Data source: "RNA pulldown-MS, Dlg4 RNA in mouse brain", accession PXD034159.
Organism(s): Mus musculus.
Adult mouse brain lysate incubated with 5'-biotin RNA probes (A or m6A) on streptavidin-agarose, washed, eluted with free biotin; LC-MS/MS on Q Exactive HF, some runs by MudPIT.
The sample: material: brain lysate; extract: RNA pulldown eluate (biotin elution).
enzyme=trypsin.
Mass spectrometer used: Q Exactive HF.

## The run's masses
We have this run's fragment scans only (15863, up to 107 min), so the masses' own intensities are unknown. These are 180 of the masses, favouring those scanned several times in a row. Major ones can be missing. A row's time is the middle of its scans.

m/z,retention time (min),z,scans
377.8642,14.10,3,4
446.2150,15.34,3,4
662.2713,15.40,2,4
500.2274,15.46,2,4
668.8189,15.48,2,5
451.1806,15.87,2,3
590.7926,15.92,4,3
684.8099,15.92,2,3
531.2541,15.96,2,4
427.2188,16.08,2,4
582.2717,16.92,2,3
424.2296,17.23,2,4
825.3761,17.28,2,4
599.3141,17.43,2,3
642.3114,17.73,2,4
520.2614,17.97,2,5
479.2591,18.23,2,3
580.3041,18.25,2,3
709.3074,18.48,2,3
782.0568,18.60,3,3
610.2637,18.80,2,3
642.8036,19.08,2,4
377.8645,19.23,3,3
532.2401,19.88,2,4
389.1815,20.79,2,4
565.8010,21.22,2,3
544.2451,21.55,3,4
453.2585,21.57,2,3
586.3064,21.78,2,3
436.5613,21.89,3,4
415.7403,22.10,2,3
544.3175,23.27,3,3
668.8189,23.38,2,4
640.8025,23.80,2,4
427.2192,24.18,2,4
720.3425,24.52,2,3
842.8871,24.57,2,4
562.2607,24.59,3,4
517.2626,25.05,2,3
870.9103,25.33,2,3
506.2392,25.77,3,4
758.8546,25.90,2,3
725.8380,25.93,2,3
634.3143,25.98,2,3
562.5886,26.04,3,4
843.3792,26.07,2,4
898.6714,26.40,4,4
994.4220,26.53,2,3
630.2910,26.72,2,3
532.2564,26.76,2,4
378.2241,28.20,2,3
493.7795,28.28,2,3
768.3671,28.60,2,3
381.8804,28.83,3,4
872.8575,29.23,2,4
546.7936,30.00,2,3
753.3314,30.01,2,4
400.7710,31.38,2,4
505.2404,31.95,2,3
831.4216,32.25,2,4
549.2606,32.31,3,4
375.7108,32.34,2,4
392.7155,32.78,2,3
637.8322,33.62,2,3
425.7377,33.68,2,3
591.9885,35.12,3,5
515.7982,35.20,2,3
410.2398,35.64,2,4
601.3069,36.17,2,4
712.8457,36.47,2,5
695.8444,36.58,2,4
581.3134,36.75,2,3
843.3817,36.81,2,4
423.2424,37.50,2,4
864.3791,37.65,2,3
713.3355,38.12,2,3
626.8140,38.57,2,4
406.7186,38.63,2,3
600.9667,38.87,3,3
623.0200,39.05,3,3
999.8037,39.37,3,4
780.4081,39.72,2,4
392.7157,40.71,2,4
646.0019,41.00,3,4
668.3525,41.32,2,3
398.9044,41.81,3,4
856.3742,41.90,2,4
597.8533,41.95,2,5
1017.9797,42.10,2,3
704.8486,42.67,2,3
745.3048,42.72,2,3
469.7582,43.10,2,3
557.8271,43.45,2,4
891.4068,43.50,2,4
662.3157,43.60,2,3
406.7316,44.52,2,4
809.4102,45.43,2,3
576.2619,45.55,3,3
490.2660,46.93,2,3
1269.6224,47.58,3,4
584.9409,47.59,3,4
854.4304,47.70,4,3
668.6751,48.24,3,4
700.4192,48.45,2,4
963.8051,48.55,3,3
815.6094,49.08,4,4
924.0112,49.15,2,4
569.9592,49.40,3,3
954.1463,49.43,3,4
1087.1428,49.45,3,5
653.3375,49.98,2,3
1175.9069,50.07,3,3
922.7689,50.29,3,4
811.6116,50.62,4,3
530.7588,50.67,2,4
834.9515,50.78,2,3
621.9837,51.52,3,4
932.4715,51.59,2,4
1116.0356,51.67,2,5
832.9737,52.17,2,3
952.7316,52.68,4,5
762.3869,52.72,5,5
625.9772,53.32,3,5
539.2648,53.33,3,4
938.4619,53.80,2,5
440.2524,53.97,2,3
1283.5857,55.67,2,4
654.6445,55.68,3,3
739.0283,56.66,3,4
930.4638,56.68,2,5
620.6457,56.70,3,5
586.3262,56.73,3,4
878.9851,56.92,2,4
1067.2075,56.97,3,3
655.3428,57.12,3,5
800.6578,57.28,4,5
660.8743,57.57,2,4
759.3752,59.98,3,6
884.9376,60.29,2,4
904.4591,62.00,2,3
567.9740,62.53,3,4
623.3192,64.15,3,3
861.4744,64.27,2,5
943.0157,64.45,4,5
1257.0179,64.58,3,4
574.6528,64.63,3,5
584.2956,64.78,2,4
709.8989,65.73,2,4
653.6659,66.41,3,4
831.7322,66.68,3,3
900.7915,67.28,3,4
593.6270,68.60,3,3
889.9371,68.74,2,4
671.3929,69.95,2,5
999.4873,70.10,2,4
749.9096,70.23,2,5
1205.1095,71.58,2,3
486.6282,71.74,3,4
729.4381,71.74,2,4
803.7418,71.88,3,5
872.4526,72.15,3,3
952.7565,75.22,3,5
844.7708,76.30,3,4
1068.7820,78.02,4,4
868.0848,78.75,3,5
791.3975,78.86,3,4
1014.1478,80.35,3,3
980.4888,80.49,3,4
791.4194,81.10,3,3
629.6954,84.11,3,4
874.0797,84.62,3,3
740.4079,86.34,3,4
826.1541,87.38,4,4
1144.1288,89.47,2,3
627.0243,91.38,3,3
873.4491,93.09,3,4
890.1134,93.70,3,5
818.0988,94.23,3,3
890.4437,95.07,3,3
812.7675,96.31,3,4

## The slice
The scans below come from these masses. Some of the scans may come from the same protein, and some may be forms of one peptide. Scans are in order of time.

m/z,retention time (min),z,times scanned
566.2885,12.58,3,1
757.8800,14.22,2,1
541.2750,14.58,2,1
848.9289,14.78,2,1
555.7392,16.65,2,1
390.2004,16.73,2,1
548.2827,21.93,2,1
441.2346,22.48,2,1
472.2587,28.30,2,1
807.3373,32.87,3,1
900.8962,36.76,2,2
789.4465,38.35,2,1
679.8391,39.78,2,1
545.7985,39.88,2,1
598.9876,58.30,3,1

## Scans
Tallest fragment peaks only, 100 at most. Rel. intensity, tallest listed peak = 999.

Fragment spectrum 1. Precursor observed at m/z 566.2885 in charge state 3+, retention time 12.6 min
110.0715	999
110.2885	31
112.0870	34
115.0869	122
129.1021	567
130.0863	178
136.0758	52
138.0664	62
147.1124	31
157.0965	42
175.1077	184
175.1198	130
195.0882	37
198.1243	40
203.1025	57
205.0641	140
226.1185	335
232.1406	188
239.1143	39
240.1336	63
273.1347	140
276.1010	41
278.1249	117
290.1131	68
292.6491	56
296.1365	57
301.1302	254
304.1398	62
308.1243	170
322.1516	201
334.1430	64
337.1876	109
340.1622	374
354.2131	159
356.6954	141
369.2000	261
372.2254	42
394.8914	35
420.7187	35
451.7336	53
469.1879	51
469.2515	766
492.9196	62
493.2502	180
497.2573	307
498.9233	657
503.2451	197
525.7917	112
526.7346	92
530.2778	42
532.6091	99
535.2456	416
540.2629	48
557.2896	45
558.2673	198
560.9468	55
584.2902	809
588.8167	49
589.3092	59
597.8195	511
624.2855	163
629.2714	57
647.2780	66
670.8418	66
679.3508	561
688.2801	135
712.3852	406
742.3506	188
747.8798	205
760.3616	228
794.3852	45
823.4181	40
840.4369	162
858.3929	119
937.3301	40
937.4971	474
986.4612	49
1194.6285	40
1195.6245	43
Matched peaks: 110.0715 is immonium H | 112.0870 is immonium R-NH3 | 136.0758 is immonium Y | 175.1077 is a2 | 175.1198 is y1 | 195.0882 is int HG | 198.1243 is int PQ-CO | 203.1025 is b2 | 226.1185 is int PQ | 232.1406 is y2 | 239.1143 is int TH | 273.1347 is int HY-CO | 290.1131 is int YGS-H2O | 292.6491 is y5^2 | 301.1302 is int HY | 308.1243 is int YGS | 322.1516 is b3-H2O | 340.1622 is b3 | 354.2131 is int PQK | 356.6954 is y6^2 | 369.2000 is y3 | 469.2515 is y8^2 | 497.2573 is y4 | 498.9233 is y13^3 | 525.7917 is y9^2 | 532.6091 is y14^3 | 557.2896 is b10^2 | 584.2902 is y5 | 588.8167 is y11-H2O^2 | 589.3092 is y11-NH3^2 | 597.8195 is y11^2 | 629.2714 is b6-H2O | 647.2780 is b6 | 670.8418 is y12-NH3^2 | 679.3508 is y12^2 | 712.3852 is y6 | 742.3506 is b7-H2O | 747.8798 is y13^2 | 760.3616 is b7 | 823.4181 is y7-NH3 | 840.4369 is y7 | 937.4971 is y8 | 1194.6285 is y11 | 1195.6245 is y11 iso1
ID: TTHYGSLPQKSQHGR
Conf.: 99%
From: Myelin basic protein (Mbp, P04370)

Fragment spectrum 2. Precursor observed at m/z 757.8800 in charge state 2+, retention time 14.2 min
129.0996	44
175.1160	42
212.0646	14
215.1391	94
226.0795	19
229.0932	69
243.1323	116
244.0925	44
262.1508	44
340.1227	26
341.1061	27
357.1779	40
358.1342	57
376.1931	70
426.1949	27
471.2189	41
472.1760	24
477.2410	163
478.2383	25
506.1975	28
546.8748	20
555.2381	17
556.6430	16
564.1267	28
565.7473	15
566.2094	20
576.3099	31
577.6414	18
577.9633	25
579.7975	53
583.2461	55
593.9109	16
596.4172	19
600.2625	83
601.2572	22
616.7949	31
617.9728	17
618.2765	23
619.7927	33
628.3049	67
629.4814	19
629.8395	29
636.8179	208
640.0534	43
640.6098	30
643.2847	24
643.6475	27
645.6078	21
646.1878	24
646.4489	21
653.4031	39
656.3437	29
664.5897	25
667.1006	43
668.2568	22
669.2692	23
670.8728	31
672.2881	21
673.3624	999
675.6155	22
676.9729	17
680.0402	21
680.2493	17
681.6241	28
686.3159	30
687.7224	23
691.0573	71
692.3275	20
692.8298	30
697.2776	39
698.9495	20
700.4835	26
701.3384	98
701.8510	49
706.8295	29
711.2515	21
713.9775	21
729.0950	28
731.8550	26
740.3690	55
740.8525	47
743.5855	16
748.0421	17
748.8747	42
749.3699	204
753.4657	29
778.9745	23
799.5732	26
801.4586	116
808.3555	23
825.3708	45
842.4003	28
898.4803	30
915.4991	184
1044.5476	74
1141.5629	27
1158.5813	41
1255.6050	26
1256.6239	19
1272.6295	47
Matched peaks: 175.1160 is y1 | 215.1391 is a2 | 229.0932 is int NN | 243.1323 is b2 | 244.0925 is int EN | 262.1508 is y2 | 340.1227 is int ENN-H2O | 357.1779 is b3 | 358.1342 is int ENN | 376.1931 is y3 | 471.2189 is b4 | 472.1760 is int NNEN | 477.2410 is y4 | 576.3099 is y5 | 579.7975 is y10^2 | 600.2625 is b5 | 628.3049 is y11-NH3^2 | 636.8179 is y11^2 | 673.3624 is y6 | 692.3275 is y12-H2O^2 | 692.8298 is y12-NH3^2 | 697.2776 is b6-NH3 | 701.3384 is y12^2 | 748.8747 is p-H2O^2 | 749.3699 is p-NH3^2 | 801.4586 is y7 | 825.3708 is b7-NH3 | 842.4003 is b7 | 898.4803 is y8-NH3 | 915.4991 is y8 | 1044.5476 is y9 | 1141.5629 is y10-NH3 | 1158.5813 is y10 | 1255.6050 is y11-NH3 | 1272.6295 is y11
ID: LENNENKPVTNSR
Conf.: 99%
From: YTH domain-containing family protein 2 (Ythdf2, Q91YT7)

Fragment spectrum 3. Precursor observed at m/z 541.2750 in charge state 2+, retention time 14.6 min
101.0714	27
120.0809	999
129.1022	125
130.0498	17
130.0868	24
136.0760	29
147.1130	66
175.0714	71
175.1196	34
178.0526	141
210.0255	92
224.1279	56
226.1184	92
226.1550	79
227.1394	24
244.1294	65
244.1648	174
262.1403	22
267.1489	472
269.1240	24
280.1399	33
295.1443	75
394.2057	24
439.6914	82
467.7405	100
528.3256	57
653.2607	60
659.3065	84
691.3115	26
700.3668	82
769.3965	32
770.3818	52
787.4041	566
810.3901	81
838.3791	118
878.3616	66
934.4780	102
Matched peaks: 120.0809 is immonium F | 129.1022 is y1-H2O | 130.0868 is y1-NH3 | 147.1130 is y1 | 226.1184 is int GAP | 226.1550 is y2-H2O | 227.1394 is y2-NH3 | 244.1648 is y2 | 267.1489 is a2 | 295.1443 is b2 | 394.2057 is y8^2 | 467.7405 is y9^2 | 528.3256 is y5 | 700.3668 is y7 | 769.3965 is y8-H2O | 770.3818 is y8-NH3 | 787.4041 is y8 | 810.3901 is a8 | 838.3791 is b8 | 934.4780 is y9
ID: FFSGDRGAPK
Conf.: 99%
From: Myelin basic protein (Mbp, P04370)

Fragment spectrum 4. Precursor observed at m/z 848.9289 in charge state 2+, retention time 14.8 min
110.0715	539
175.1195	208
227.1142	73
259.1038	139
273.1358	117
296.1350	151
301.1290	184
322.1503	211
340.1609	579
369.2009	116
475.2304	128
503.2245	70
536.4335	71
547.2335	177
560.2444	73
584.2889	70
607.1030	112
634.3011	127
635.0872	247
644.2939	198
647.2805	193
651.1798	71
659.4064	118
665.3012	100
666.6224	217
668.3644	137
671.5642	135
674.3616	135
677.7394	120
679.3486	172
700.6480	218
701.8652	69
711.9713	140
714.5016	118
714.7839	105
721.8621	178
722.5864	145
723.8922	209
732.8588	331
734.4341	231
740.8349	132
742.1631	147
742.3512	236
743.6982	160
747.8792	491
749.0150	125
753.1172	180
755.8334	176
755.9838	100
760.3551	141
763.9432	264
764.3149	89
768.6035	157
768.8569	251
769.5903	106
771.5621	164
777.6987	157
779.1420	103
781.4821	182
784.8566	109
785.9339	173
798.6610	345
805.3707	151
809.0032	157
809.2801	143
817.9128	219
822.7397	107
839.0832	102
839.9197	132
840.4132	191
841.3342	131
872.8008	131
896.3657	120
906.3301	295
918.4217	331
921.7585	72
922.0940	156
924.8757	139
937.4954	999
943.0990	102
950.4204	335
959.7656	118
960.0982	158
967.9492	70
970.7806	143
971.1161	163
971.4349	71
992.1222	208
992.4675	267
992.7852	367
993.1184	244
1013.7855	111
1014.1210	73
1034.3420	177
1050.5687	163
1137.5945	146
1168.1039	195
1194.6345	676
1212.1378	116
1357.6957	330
The same neutral mass as scan 1, in a different charge state, but 2 min later. The peaks in common include that scan's b7, y1, y3, y5, y8, y11, y12^2 and y13^2.
Matched peaks: 110.0715 is immonium H | 175.1195 is y1 | 322.1503 is b3-H2O | 340.1609 is b3 | 369.2009 is y3 | 475.2304 is a4 | 503.2245 is b4 | 560.2444 is b5 | 584.2889 is y5 | 647.2805 is b6 | 679.3486 is y12^2 | 742.3512 is b7-H2O | 747.8792 is y13^2 | 760.3551 is b7 | 839.9197 is p-H2O^2 | 840.4132 is p-NH3^2 | 937.4954 is y8 | 1050.5687 is y9 | 1137.5945 is y10 | 1194.6345 is y11 | 1357.6957 is y12
ID: TTHYGSLPQKSQHGR
Conf.: 99%
From: Myelin basic protein (Mbp, P04370)

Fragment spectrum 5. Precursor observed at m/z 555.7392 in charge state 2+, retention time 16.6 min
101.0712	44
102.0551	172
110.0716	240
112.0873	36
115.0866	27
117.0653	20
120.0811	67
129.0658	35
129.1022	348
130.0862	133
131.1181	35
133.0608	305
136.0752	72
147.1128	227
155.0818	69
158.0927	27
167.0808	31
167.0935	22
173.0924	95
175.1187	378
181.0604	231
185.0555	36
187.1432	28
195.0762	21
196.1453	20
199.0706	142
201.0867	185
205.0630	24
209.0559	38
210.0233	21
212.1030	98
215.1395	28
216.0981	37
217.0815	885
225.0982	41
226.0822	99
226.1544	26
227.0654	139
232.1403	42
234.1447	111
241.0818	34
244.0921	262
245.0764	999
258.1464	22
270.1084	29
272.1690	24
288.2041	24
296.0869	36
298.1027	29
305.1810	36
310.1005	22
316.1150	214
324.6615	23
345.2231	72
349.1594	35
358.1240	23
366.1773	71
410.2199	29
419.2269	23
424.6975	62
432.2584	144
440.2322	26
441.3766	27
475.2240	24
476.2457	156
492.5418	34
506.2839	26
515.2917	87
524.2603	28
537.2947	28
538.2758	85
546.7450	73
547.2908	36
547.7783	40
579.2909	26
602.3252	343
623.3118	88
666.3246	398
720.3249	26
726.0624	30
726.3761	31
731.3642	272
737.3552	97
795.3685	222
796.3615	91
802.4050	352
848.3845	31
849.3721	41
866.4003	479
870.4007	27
Matched peaks: 102.0551 is immonium E | 112.0873 is immonium R-NH3 | 158.0927 is y1-NH3 | 173.0924 is int EA-CO | 175.1187 is y1 | 201.0867 is int EA | 217.0815 is a2 | 227.0654 is b2-H2O | 245.0764 is b2 | 258.1464 is int SGL | 288.2041 is y2 | 298.1027 is b3-H2O | 316.1150 is b3 | 324.6615 is y6-H2O^2 | 345.2231 is y3 | 424.6975 is y8-H2O^2 | 432.2584 is y4 | 515.2917 is y5-CH4SO | 546.7450 is p-H2O^2 | 579.2909 is y5 | 602.3252 is y6-CH4SO | 666.3246 is y6 | 731.3642 is y7-CH4SO | 795.3685 is y7 | 802.4050 is y8-CH4SO | 848.3845 is y8-H2O | 849.3721 is y8-NH3 | 866.4003 is y8
ID: DEAESM[Oxidation]SGLR
Conf.: 99%
From: Myosin phosphatase Rho-interacting protein (Mprip, Q5SWZ5)

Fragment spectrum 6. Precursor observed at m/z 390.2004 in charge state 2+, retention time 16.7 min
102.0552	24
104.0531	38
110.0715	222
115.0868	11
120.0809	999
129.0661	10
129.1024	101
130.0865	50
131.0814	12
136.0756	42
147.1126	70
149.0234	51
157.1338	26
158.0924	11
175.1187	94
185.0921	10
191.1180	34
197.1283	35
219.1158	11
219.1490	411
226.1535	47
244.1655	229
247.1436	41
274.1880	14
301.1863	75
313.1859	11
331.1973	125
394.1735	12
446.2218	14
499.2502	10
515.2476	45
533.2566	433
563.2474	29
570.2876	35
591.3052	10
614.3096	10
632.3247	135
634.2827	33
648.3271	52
Matched peaks: 120.0809 is immonium F | 129.1024 is y1-H2O | 130.0865 is y1-NH3 | 147.1126 is y1 | 185.0921 is int SP | 219.1490 is a2 | 226.1535 is y2-H2O | 244.1655 is y2 | 247.1436 is b2 | 313.1859 is y3-H2O | 331.1973 is y3 | 446.2218 is y4 | 515.2476 is y5-H2O | 533.2566 is y5 | 614.3096 is y6-H2O | 632.3247 is y6
ID: FVSDSPK
Conf.: 99%
From: Myosin phosphatase Rho-interacting protein (Mprip, Q5SWZ5)

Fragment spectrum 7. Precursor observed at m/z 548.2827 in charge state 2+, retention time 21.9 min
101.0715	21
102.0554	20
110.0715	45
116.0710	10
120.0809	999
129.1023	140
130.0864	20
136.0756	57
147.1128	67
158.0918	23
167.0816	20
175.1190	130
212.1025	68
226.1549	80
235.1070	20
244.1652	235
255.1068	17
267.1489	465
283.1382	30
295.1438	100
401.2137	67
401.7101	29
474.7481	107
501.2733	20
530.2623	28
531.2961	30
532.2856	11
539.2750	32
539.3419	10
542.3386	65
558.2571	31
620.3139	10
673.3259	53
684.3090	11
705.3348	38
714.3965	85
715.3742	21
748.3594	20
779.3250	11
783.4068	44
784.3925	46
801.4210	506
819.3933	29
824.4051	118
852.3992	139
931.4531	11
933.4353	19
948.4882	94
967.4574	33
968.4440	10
Relative to scan 3, the neutral mass is about 14.02 Da heavier. The peaks in common include scan 3's b2, y1 and y2. Shifted by that mass, divided by the ion's charge: that scan's b8 to 852.3992, y5 to 542.3386, y8 to 801.4210, y8^2 to 401.2137, y9 to 948.4882.
Matched peaks: 120.0809 is immonium F | 129.1023 is y1-H2O | 130.0864 is y1-NH3 | 147.1128 is y1 | 226.1549 is y2-H2O | 235.1070 is int FS | 244.1652 is y2 | 267.1489 is a2 | 295.1438 is b2 | 401.2137 is y8^2 | 474.7481 is y9^2 | 539.2750 is p-H2O^2 | 542.3386 is y5 | 783.4068 is y8-H2O | 784.3925 is y8-NH3 | 801.4210 is y8 | 824.4051 is a8 | 852.3992 is b8 | 948.4882 is y9
ID: FFSGDR[Methyl]GAPK
Conf.: 85%
From: Myelin basic protein (Mbp, P04370)

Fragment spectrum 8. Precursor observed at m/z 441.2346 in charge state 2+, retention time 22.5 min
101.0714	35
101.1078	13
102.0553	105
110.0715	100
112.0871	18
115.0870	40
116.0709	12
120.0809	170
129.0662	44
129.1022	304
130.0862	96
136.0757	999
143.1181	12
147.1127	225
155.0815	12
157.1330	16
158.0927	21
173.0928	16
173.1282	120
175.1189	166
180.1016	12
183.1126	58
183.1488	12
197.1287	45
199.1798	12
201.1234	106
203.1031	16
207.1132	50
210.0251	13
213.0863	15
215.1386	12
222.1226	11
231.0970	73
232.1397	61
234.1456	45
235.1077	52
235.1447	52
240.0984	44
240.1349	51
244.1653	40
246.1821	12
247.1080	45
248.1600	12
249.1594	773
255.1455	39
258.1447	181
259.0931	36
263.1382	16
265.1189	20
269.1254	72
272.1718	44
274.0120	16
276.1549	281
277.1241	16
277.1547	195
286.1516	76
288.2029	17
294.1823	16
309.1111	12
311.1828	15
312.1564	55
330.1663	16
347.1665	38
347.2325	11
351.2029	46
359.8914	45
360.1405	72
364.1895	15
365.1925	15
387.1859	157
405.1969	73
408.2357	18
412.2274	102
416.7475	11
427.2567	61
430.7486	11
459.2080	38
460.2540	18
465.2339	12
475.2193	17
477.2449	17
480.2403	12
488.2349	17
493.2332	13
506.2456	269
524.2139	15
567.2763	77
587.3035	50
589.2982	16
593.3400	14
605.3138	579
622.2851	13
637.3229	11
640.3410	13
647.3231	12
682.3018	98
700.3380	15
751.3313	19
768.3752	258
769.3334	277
Matched peaks: 101.1078 is immonium K | 102.0553 is immonium E | 129.1022 is y1-H2O | 130.0862 is y1-NH3 | 136.0757 is immonium Y | 147.1127 is y1 | 173.1282 is int VT-CO | 183.1126 is int VT-H2O | 201.1234 is int VT | 203.1031 is int TE-CO | 213.0863 is int TE-H2O | 231.0970 is int TE | 235.1447 is int YV-CO | 249.1594 is a2 | 258.1447 is y2-H2O | 259.0931 is int EE | 263.1382 is int YV | 276.1549 is y2 | 277.1547 is b2 | 312.1564 is int VTE-H2O | 330.1663 is int VTE | 360.1405 is int TEE | 364.1895 is int YVT | 387.1859 is y3-H2O | 405.1969 is y3 | 459.2080 is int VTEE | 488.2349 is y4-H2O | 506.2456 is y4 | 587.3035 is y5-H2O | 605.3138 is y5 | 768.3752 is y6
ID: LYVTEEK
Conf.: 99%
From: Myosin phosphatase Rho-interacting protein (Mprip, Q5SWZ5)

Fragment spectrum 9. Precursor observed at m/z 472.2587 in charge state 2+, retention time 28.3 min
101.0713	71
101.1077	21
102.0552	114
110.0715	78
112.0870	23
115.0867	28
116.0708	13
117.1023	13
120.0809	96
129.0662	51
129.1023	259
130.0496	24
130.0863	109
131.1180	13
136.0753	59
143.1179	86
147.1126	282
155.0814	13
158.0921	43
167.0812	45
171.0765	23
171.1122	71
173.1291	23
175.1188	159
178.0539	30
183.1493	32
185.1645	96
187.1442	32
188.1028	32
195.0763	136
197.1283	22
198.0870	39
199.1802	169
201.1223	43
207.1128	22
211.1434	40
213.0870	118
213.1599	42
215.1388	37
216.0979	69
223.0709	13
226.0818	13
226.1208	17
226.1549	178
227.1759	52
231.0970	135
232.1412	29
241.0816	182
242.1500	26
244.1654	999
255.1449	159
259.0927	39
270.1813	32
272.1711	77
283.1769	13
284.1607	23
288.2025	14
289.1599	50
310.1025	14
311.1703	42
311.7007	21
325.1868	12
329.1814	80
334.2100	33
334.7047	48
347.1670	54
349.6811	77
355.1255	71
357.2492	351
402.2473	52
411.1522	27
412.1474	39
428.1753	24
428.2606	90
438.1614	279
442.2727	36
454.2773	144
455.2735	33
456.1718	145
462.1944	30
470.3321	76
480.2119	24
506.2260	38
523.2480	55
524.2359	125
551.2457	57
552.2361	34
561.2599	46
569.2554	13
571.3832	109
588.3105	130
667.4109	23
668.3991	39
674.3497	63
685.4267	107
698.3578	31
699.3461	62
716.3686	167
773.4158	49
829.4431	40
Matched peaks: 101.1077 is immonium K | 102.0552 is a1 | 129.1023 is y1-H2O | 130.0863 is y1-NH3 | 147.1126 is y1 | 226.1549 is y2-H2O | 231.0970 is a2 | 241.0816 is b2-H2O | 244.1654 is y2 | 259.0927 is b2 | 311.1703 is int NTI-H2O | 329.1814 is int NTI | 334.2100 is y6-H2O^2 | 334.7047 is y6-NH3^2 | 355.1255 is b3-H2O | 357.2492 is y3 | 456.1718 is b4-H2O | 470.3321 is y4 | 569.2554 is b5-H2O | 571.3832 is y5 | 667.4109 is y6-H2O | 668.3991 is y6-NH3 | 685.4267 is y6
ID: EENTILPK
Conf.: 99%
From: Myosin phosphatase Rho-interacting protein (Mprip, Q5SWZ5)

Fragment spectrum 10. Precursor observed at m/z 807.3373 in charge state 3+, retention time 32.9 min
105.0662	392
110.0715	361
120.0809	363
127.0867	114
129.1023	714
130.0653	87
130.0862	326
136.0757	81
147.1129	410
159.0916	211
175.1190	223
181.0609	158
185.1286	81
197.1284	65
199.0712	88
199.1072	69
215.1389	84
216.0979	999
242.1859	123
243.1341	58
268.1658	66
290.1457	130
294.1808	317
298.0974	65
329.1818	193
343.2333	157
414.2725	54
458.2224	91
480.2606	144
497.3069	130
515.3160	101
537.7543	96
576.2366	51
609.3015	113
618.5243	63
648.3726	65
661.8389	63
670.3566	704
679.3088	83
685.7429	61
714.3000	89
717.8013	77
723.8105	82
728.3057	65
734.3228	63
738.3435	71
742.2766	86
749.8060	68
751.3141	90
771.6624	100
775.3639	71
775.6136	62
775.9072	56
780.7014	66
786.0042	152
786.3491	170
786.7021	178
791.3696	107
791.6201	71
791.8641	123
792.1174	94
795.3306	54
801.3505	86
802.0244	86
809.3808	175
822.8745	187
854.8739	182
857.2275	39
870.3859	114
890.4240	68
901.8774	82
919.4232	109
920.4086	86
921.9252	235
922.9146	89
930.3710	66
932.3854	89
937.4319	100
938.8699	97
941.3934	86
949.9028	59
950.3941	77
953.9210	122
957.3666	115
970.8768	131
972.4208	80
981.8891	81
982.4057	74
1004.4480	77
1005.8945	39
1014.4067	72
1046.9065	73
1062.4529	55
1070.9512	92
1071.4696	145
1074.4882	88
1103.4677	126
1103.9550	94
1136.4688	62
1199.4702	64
Matched peaks: 110.0715 is immonium H | 120.0809 is immonium F | 129.1023 is y1-H2O | 130.0862 is y1-NH3 | 147.1129 is y1 | 159.0916 is immonium W | 199.0712 is b2-NH3 | 216.0979 is b2 | 294.1808 is y2 | 329.1818 is b3 | 458.2224 is b4 | 480.2606 is y3 | 537.7543 is y8^2 | 609.3015 is y4 | 723.8105 is y11-NH3^2 | 738.3435 is y5 | 742.2766 is b12^2 | 786.0042 is p-CH4SO^3 | 791.3696 is y6-H2O | 809.3808 is y6 | 901.8774 is y14^2 | 919.4232 is y7-H2O | 920.4086 is y7-NH3 | 937.4319 is y7 | 957.3666 is b8 | 970.8768 is b16^2 | 981.8891 is y15^2 | 1074.4882 is y8 | 1199.4702 is b10
ID: SQLEC[Carbamidomethyl]HSDQNM[Oxidation]HQAEEWFK
Conf.: 99%
From: Neurofilament medium polypeptide (Nefm, P08553)

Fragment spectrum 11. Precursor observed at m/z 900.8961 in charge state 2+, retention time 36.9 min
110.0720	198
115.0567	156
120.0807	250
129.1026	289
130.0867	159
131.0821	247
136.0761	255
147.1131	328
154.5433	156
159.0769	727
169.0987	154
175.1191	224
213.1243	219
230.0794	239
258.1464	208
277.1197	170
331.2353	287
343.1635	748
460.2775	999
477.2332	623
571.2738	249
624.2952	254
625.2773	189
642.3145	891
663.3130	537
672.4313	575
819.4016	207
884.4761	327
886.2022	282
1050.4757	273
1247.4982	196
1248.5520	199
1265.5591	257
Matched peaks: 129.1026 is y1-H2O | 130.0867 is y1-NH3 | 131.0821 is a2 | 136.0761 is immonium Y | 147.1131 is y1 | 159.0769 is b2 | 258.1464 is b3 | 477.2332 is y4 | 663.3130 is y5 | 819.4016 is y7 | 1050.4757 is y9 | 1248.5520 is y11-NH3 | 1265.5591 is y11
ID: SAVDYNTC[Carbamidomethyl]AGVWSQDK
Conf.: 99%
From: YTH domain-containing family protein 2 (Ythdf2, Q91YT7)

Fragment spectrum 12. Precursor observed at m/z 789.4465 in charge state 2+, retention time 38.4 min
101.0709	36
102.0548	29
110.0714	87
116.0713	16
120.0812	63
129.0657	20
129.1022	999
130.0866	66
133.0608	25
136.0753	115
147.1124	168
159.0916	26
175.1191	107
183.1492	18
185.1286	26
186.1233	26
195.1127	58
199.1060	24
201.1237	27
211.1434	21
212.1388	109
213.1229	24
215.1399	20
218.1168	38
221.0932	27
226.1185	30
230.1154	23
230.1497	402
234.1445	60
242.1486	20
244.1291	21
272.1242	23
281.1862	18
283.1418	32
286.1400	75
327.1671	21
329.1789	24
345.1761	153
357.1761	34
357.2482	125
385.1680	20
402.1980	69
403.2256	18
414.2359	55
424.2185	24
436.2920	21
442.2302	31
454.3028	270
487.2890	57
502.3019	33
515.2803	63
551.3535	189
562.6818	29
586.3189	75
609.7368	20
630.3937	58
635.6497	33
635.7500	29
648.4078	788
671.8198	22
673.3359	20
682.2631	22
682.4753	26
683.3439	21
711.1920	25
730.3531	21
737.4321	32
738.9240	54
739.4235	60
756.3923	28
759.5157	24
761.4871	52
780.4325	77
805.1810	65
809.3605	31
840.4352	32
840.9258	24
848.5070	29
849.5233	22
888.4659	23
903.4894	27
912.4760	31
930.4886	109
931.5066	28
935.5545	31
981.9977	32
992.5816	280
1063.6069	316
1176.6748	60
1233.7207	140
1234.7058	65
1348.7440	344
Matched peaks: 101.0709 is int AG-CO | 129.0657 is int AG | 129.1022 is y1-H2O | 130.0866 is y1-NH3 | 147.1124 is y1 | 183.1492 is int LP-CO | 185.1286 is int IA | 195.1127 is int PP | 201.1237 is int SL | 211.1434 is int LP | 212.1388 is b2-H2O | 213.1229 is b2-NH3 | 230.1497 is b2 | 242.1486 is int GIA | 244.1291 is int KN[Deamidated] | 286.1400 is int N[Deamidated]GI | 327.1671 is b3-H2O | 329.1789 is int IAGS | 345.1761 is b3 | 357.1761 is b8-NH3^2 | 357.2482 is y3 | 385.1680 is b4-NH3 | 402.1980 is b4 | 414.2359 is int KN[Deamidated]GI | 436.2920 is y4-H2O | 454.3028 is y4 | 487.2890 is a5 | 502.3019 is int PPPPI | 515.2803 is b5 | 551.3535 is y5 | 586.3189 is b6 | 648.4078 is y6 | 738.9240 is y15^2 | 739.4235 is y15^2 iso1 | 761.4871 is y7 | 912.4760 is b10-H2O | 930.4886 is b10 | 935.5545 is y9 | 992.5816 is y10 | 1063.6069 is y11 | 1233.7207 is y13 | 1348.7440 is y14
ID: TKN[Deamidated]GIAGSSLPPPPIK
Conf.: 99%
From: YTH domain-containing family protein 2 (Ythdf2, Q91YT7)

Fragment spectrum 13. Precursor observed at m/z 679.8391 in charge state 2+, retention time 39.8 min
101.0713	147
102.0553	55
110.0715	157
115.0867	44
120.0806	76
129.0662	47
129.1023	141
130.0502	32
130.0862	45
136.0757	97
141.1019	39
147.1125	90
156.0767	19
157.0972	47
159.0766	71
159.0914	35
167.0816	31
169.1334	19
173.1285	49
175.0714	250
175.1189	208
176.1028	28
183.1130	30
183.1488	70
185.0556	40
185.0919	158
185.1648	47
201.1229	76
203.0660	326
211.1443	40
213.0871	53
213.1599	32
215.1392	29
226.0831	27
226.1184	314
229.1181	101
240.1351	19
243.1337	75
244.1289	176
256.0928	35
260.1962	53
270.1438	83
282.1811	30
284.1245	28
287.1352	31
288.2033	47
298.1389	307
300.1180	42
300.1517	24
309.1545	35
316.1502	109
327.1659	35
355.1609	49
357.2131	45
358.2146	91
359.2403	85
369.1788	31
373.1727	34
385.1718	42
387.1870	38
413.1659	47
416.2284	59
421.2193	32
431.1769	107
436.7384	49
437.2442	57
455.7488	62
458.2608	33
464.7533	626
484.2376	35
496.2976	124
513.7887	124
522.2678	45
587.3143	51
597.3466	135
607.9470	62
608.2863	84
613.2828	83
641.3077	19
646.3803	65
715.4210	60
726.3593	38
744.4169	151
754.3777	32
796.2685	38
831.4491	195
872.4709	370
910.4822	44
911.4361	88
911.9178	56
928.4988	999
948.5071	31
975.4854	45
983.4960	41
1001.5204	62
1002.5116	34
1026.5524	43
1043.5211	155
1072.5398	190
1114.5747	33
Matched peaks: 110.0715 is immonium H | 120.0806 is immonium F | 157.0972 is int PS-CO | 167.0816 is int PS-H2O | 173.1285 is int SL-CO | 175.0714 is a2 | 175.1189 is y1 | 183.1130 is int SL-H2O | 185.0556 is b2-H2O | 185.0919 is int PS | 201.1229 is int SL | 203.0660 is b2 | 213.0871 is int DP | 229.1181 is int LD | 288.2033 is y2 | 298.1389 is b3-H2O | 300.1180 is int DPS | 316.1502 is b3 | 359.2403 is y3 | 413.1659 is b4-H2O | 416.2284 is y7^2 | 431.1769 is b4 | 455.7488 is y8-H2O^2 | 464.7533 is y8^2 | 496.2976 is y4 | 522.2678 is y9^2 | 597.3466 is y5 | 641.3077 is int PSFTHA | 744.4169 is y6 | 831.4491 is y7 | 910.4822 is y8-H2O | 928.4988 is y8 | 1043.5211 is y9
ID: DSLDPSFTHALR
Conf.: 99%
From: KH domain-containing, RNA-binding, signal transduction-associated protein 3 (Khdrbs3, Q9R226)

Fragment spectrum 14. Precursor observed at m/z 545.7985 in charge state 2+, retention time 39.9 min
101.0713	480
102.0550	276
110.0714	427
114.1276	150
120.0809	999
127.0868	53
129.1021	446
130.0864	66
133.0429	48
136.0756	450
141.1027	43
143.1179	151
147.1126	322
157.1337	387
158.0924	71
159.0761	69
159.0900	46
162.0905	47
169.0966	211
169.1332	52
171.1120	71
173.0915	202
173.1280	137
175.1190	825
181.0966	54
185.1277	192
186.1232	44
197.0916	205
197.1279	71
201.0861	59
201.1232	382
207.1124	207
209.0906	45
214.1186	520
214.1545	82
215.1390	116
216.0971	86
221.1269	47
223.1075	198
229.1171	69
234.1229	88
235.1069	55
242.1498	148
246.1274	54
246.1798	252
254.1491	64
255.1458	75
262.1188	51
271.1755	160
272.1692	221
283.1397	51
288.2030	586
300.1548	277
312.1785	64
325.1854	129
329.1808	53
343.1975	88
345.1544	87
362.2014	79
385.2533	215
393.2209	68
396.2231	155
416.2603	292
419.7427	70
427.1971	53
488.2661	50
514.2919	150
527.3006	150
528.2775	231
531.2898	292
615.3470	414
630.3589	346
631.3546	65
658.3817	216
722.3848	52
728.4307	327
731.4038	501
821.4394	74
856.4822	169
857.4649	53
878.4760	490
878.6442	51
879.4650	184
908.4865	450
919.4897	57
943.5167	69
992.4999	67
Matched peaks: 101.0713 is immonium Q | 102.0550 is immonium E | 120.0809 is immonium F | 158.0924 is y1-NH3 | 175.1190 is y1 | 207.1124 is a2 | 235.1069 is b2 | 255.1458 is y2-NH3 | 272.1692 is y2 | 325.1854 is int QLT-H2O | 329.1808 is int SQL | 343.1975 is int QLT | 345.1544 is b3-H2O | 385.2533 is y3 | 419.7427 is y7-H2O^2 | 514.2919 is y4 | 615.3470 is y5 | 728.4307 is y6 | 856.4822 is y7 | 943.5167 is y8
ID: FSQLTELPR
Conf.: 99%
From: Rho GTPase-activating protein 32 (Arhgap32, Q811P8)

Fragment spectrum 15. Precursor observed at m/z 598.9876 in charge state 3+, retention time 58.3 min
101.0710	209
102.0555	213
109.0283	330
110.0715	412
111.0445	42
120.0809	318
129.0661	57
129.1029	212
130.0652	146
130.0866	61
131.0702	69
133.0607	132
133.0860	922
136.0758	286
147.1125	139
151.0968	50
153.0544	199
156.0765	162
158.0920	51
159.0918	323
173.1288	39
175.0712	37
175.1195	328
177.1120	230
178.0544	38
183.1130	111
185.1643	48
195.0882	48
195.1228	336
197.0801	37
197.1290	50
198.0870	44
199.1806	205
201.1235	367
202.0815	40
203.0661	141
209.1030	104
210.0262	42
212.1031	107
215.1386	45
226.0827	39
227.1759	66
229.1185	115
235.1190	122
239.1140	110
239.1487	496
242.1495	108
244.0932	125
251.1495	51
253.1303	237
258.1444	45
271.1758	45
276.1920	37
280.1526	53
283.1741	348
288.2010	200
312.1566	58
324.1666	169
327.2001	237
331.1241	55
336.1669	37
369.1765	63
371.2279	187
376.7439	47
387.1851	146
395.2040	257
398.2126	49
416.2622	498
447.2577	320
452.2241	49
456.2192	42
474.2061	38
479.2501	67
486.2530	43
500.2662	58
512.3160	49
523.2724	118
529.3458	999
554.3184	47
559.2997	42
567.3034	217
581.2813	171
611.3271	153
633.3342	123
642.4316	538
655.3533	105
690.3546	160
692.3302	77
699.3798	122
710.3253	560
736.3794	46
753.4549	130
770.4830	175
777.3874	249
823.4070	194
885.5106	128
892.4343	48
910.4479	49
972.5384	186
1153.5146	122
Matched peaks: 101.0710 is immonium Q | 102.0555 is immonium E | 110.0715 is immonium H | 158.0920 is y1-NH3 | 159.0918 is immonium W | 175.1195 is y1 | 271.1758 is y2-NH3 | 288.2010 is y2 | 324.1666 is b3 | 331.1241 is int SDQ | 395.2040 is b4 | 416.2622 is y3 | 512.3160 is y4-NH3 | 529.3458 is y4 | 581.2813 is b5 | 642.4316 is y5 | 690.3546 is b12^2 | 710.3253 is b6 | 753.4549 is y6-NH3 | 770.4830 is y6 | 823.4070 is b7 | 885.5106 is y7 | 892.4343 is b8-H2O | 910.4479 is b8 | 972.5384 is y8 | 1153.5146 is b10
ID: SVHAWEISDQLLQIR
Conf.: 99%
From: Transportin-3 (Tnpo3, Q6P2B1)

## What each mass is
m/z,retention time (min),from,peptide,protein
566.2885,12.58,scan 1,TTHYGSLPQKSQHGR,Mbp
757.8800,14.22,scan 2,LENNENKPVTNSR,Ythdf2
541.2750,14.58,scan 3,FFSGDRGAPK,Mbp
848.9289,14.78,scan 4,TTHYGSLPQKSQHGR,Mbp
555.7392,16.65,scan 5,DEAESM[Oxidation]SGLR,Mprip
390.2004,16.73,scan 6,FVSDSPK,Mprip
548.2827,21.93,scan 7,FFSGDR[Methyl]GAPK,Mbp
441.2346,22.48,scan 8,LYVTEEK,Mprip
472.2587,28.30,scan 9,EENTILPK,Mprip
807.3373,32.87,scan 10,SQLEC[Carbamidomethyl]HSDQNM[Oxidation]HQAEEWFK,Nefm
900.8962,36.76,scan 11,SAVDYNTC[Carbamidomethyl]AGVWSQDK,Ythdf2
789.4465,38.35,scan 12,TKN[Deamidated]GIAGSSLPPPPIK,Ythdf2
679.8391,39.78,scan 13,DSLDPSFTHALR,Khdrbs3
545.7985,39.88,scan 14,FSQLTELPR,Arhgap32
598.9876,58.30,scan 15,SVHAWEISDQLLQIR,Tnpo3

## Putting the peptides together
- Scans 1, 3, 4 and 7: 2 peptides of Myelin basic protein (Mbp, P04370). These scans cover residues 176-185 and 196-210 of its 250 residues.
- Scans 2, 11 and 12: 3 peptides of YTH domain-containing family protein 2 (Ythdf2, Q91YT7). These scans cover residues 255-270, 475-490 and 515-527 of its 579 residues.
- Scans 5, 6, 8 and 9: 4 peptides of Myosin phosphatase Rho-interacting protein (Mprip, Q5SWZ5). These scans cover residues 1064-1070, 1127-1134, 1230-1236 and 1902-1911 of its 2269 residues.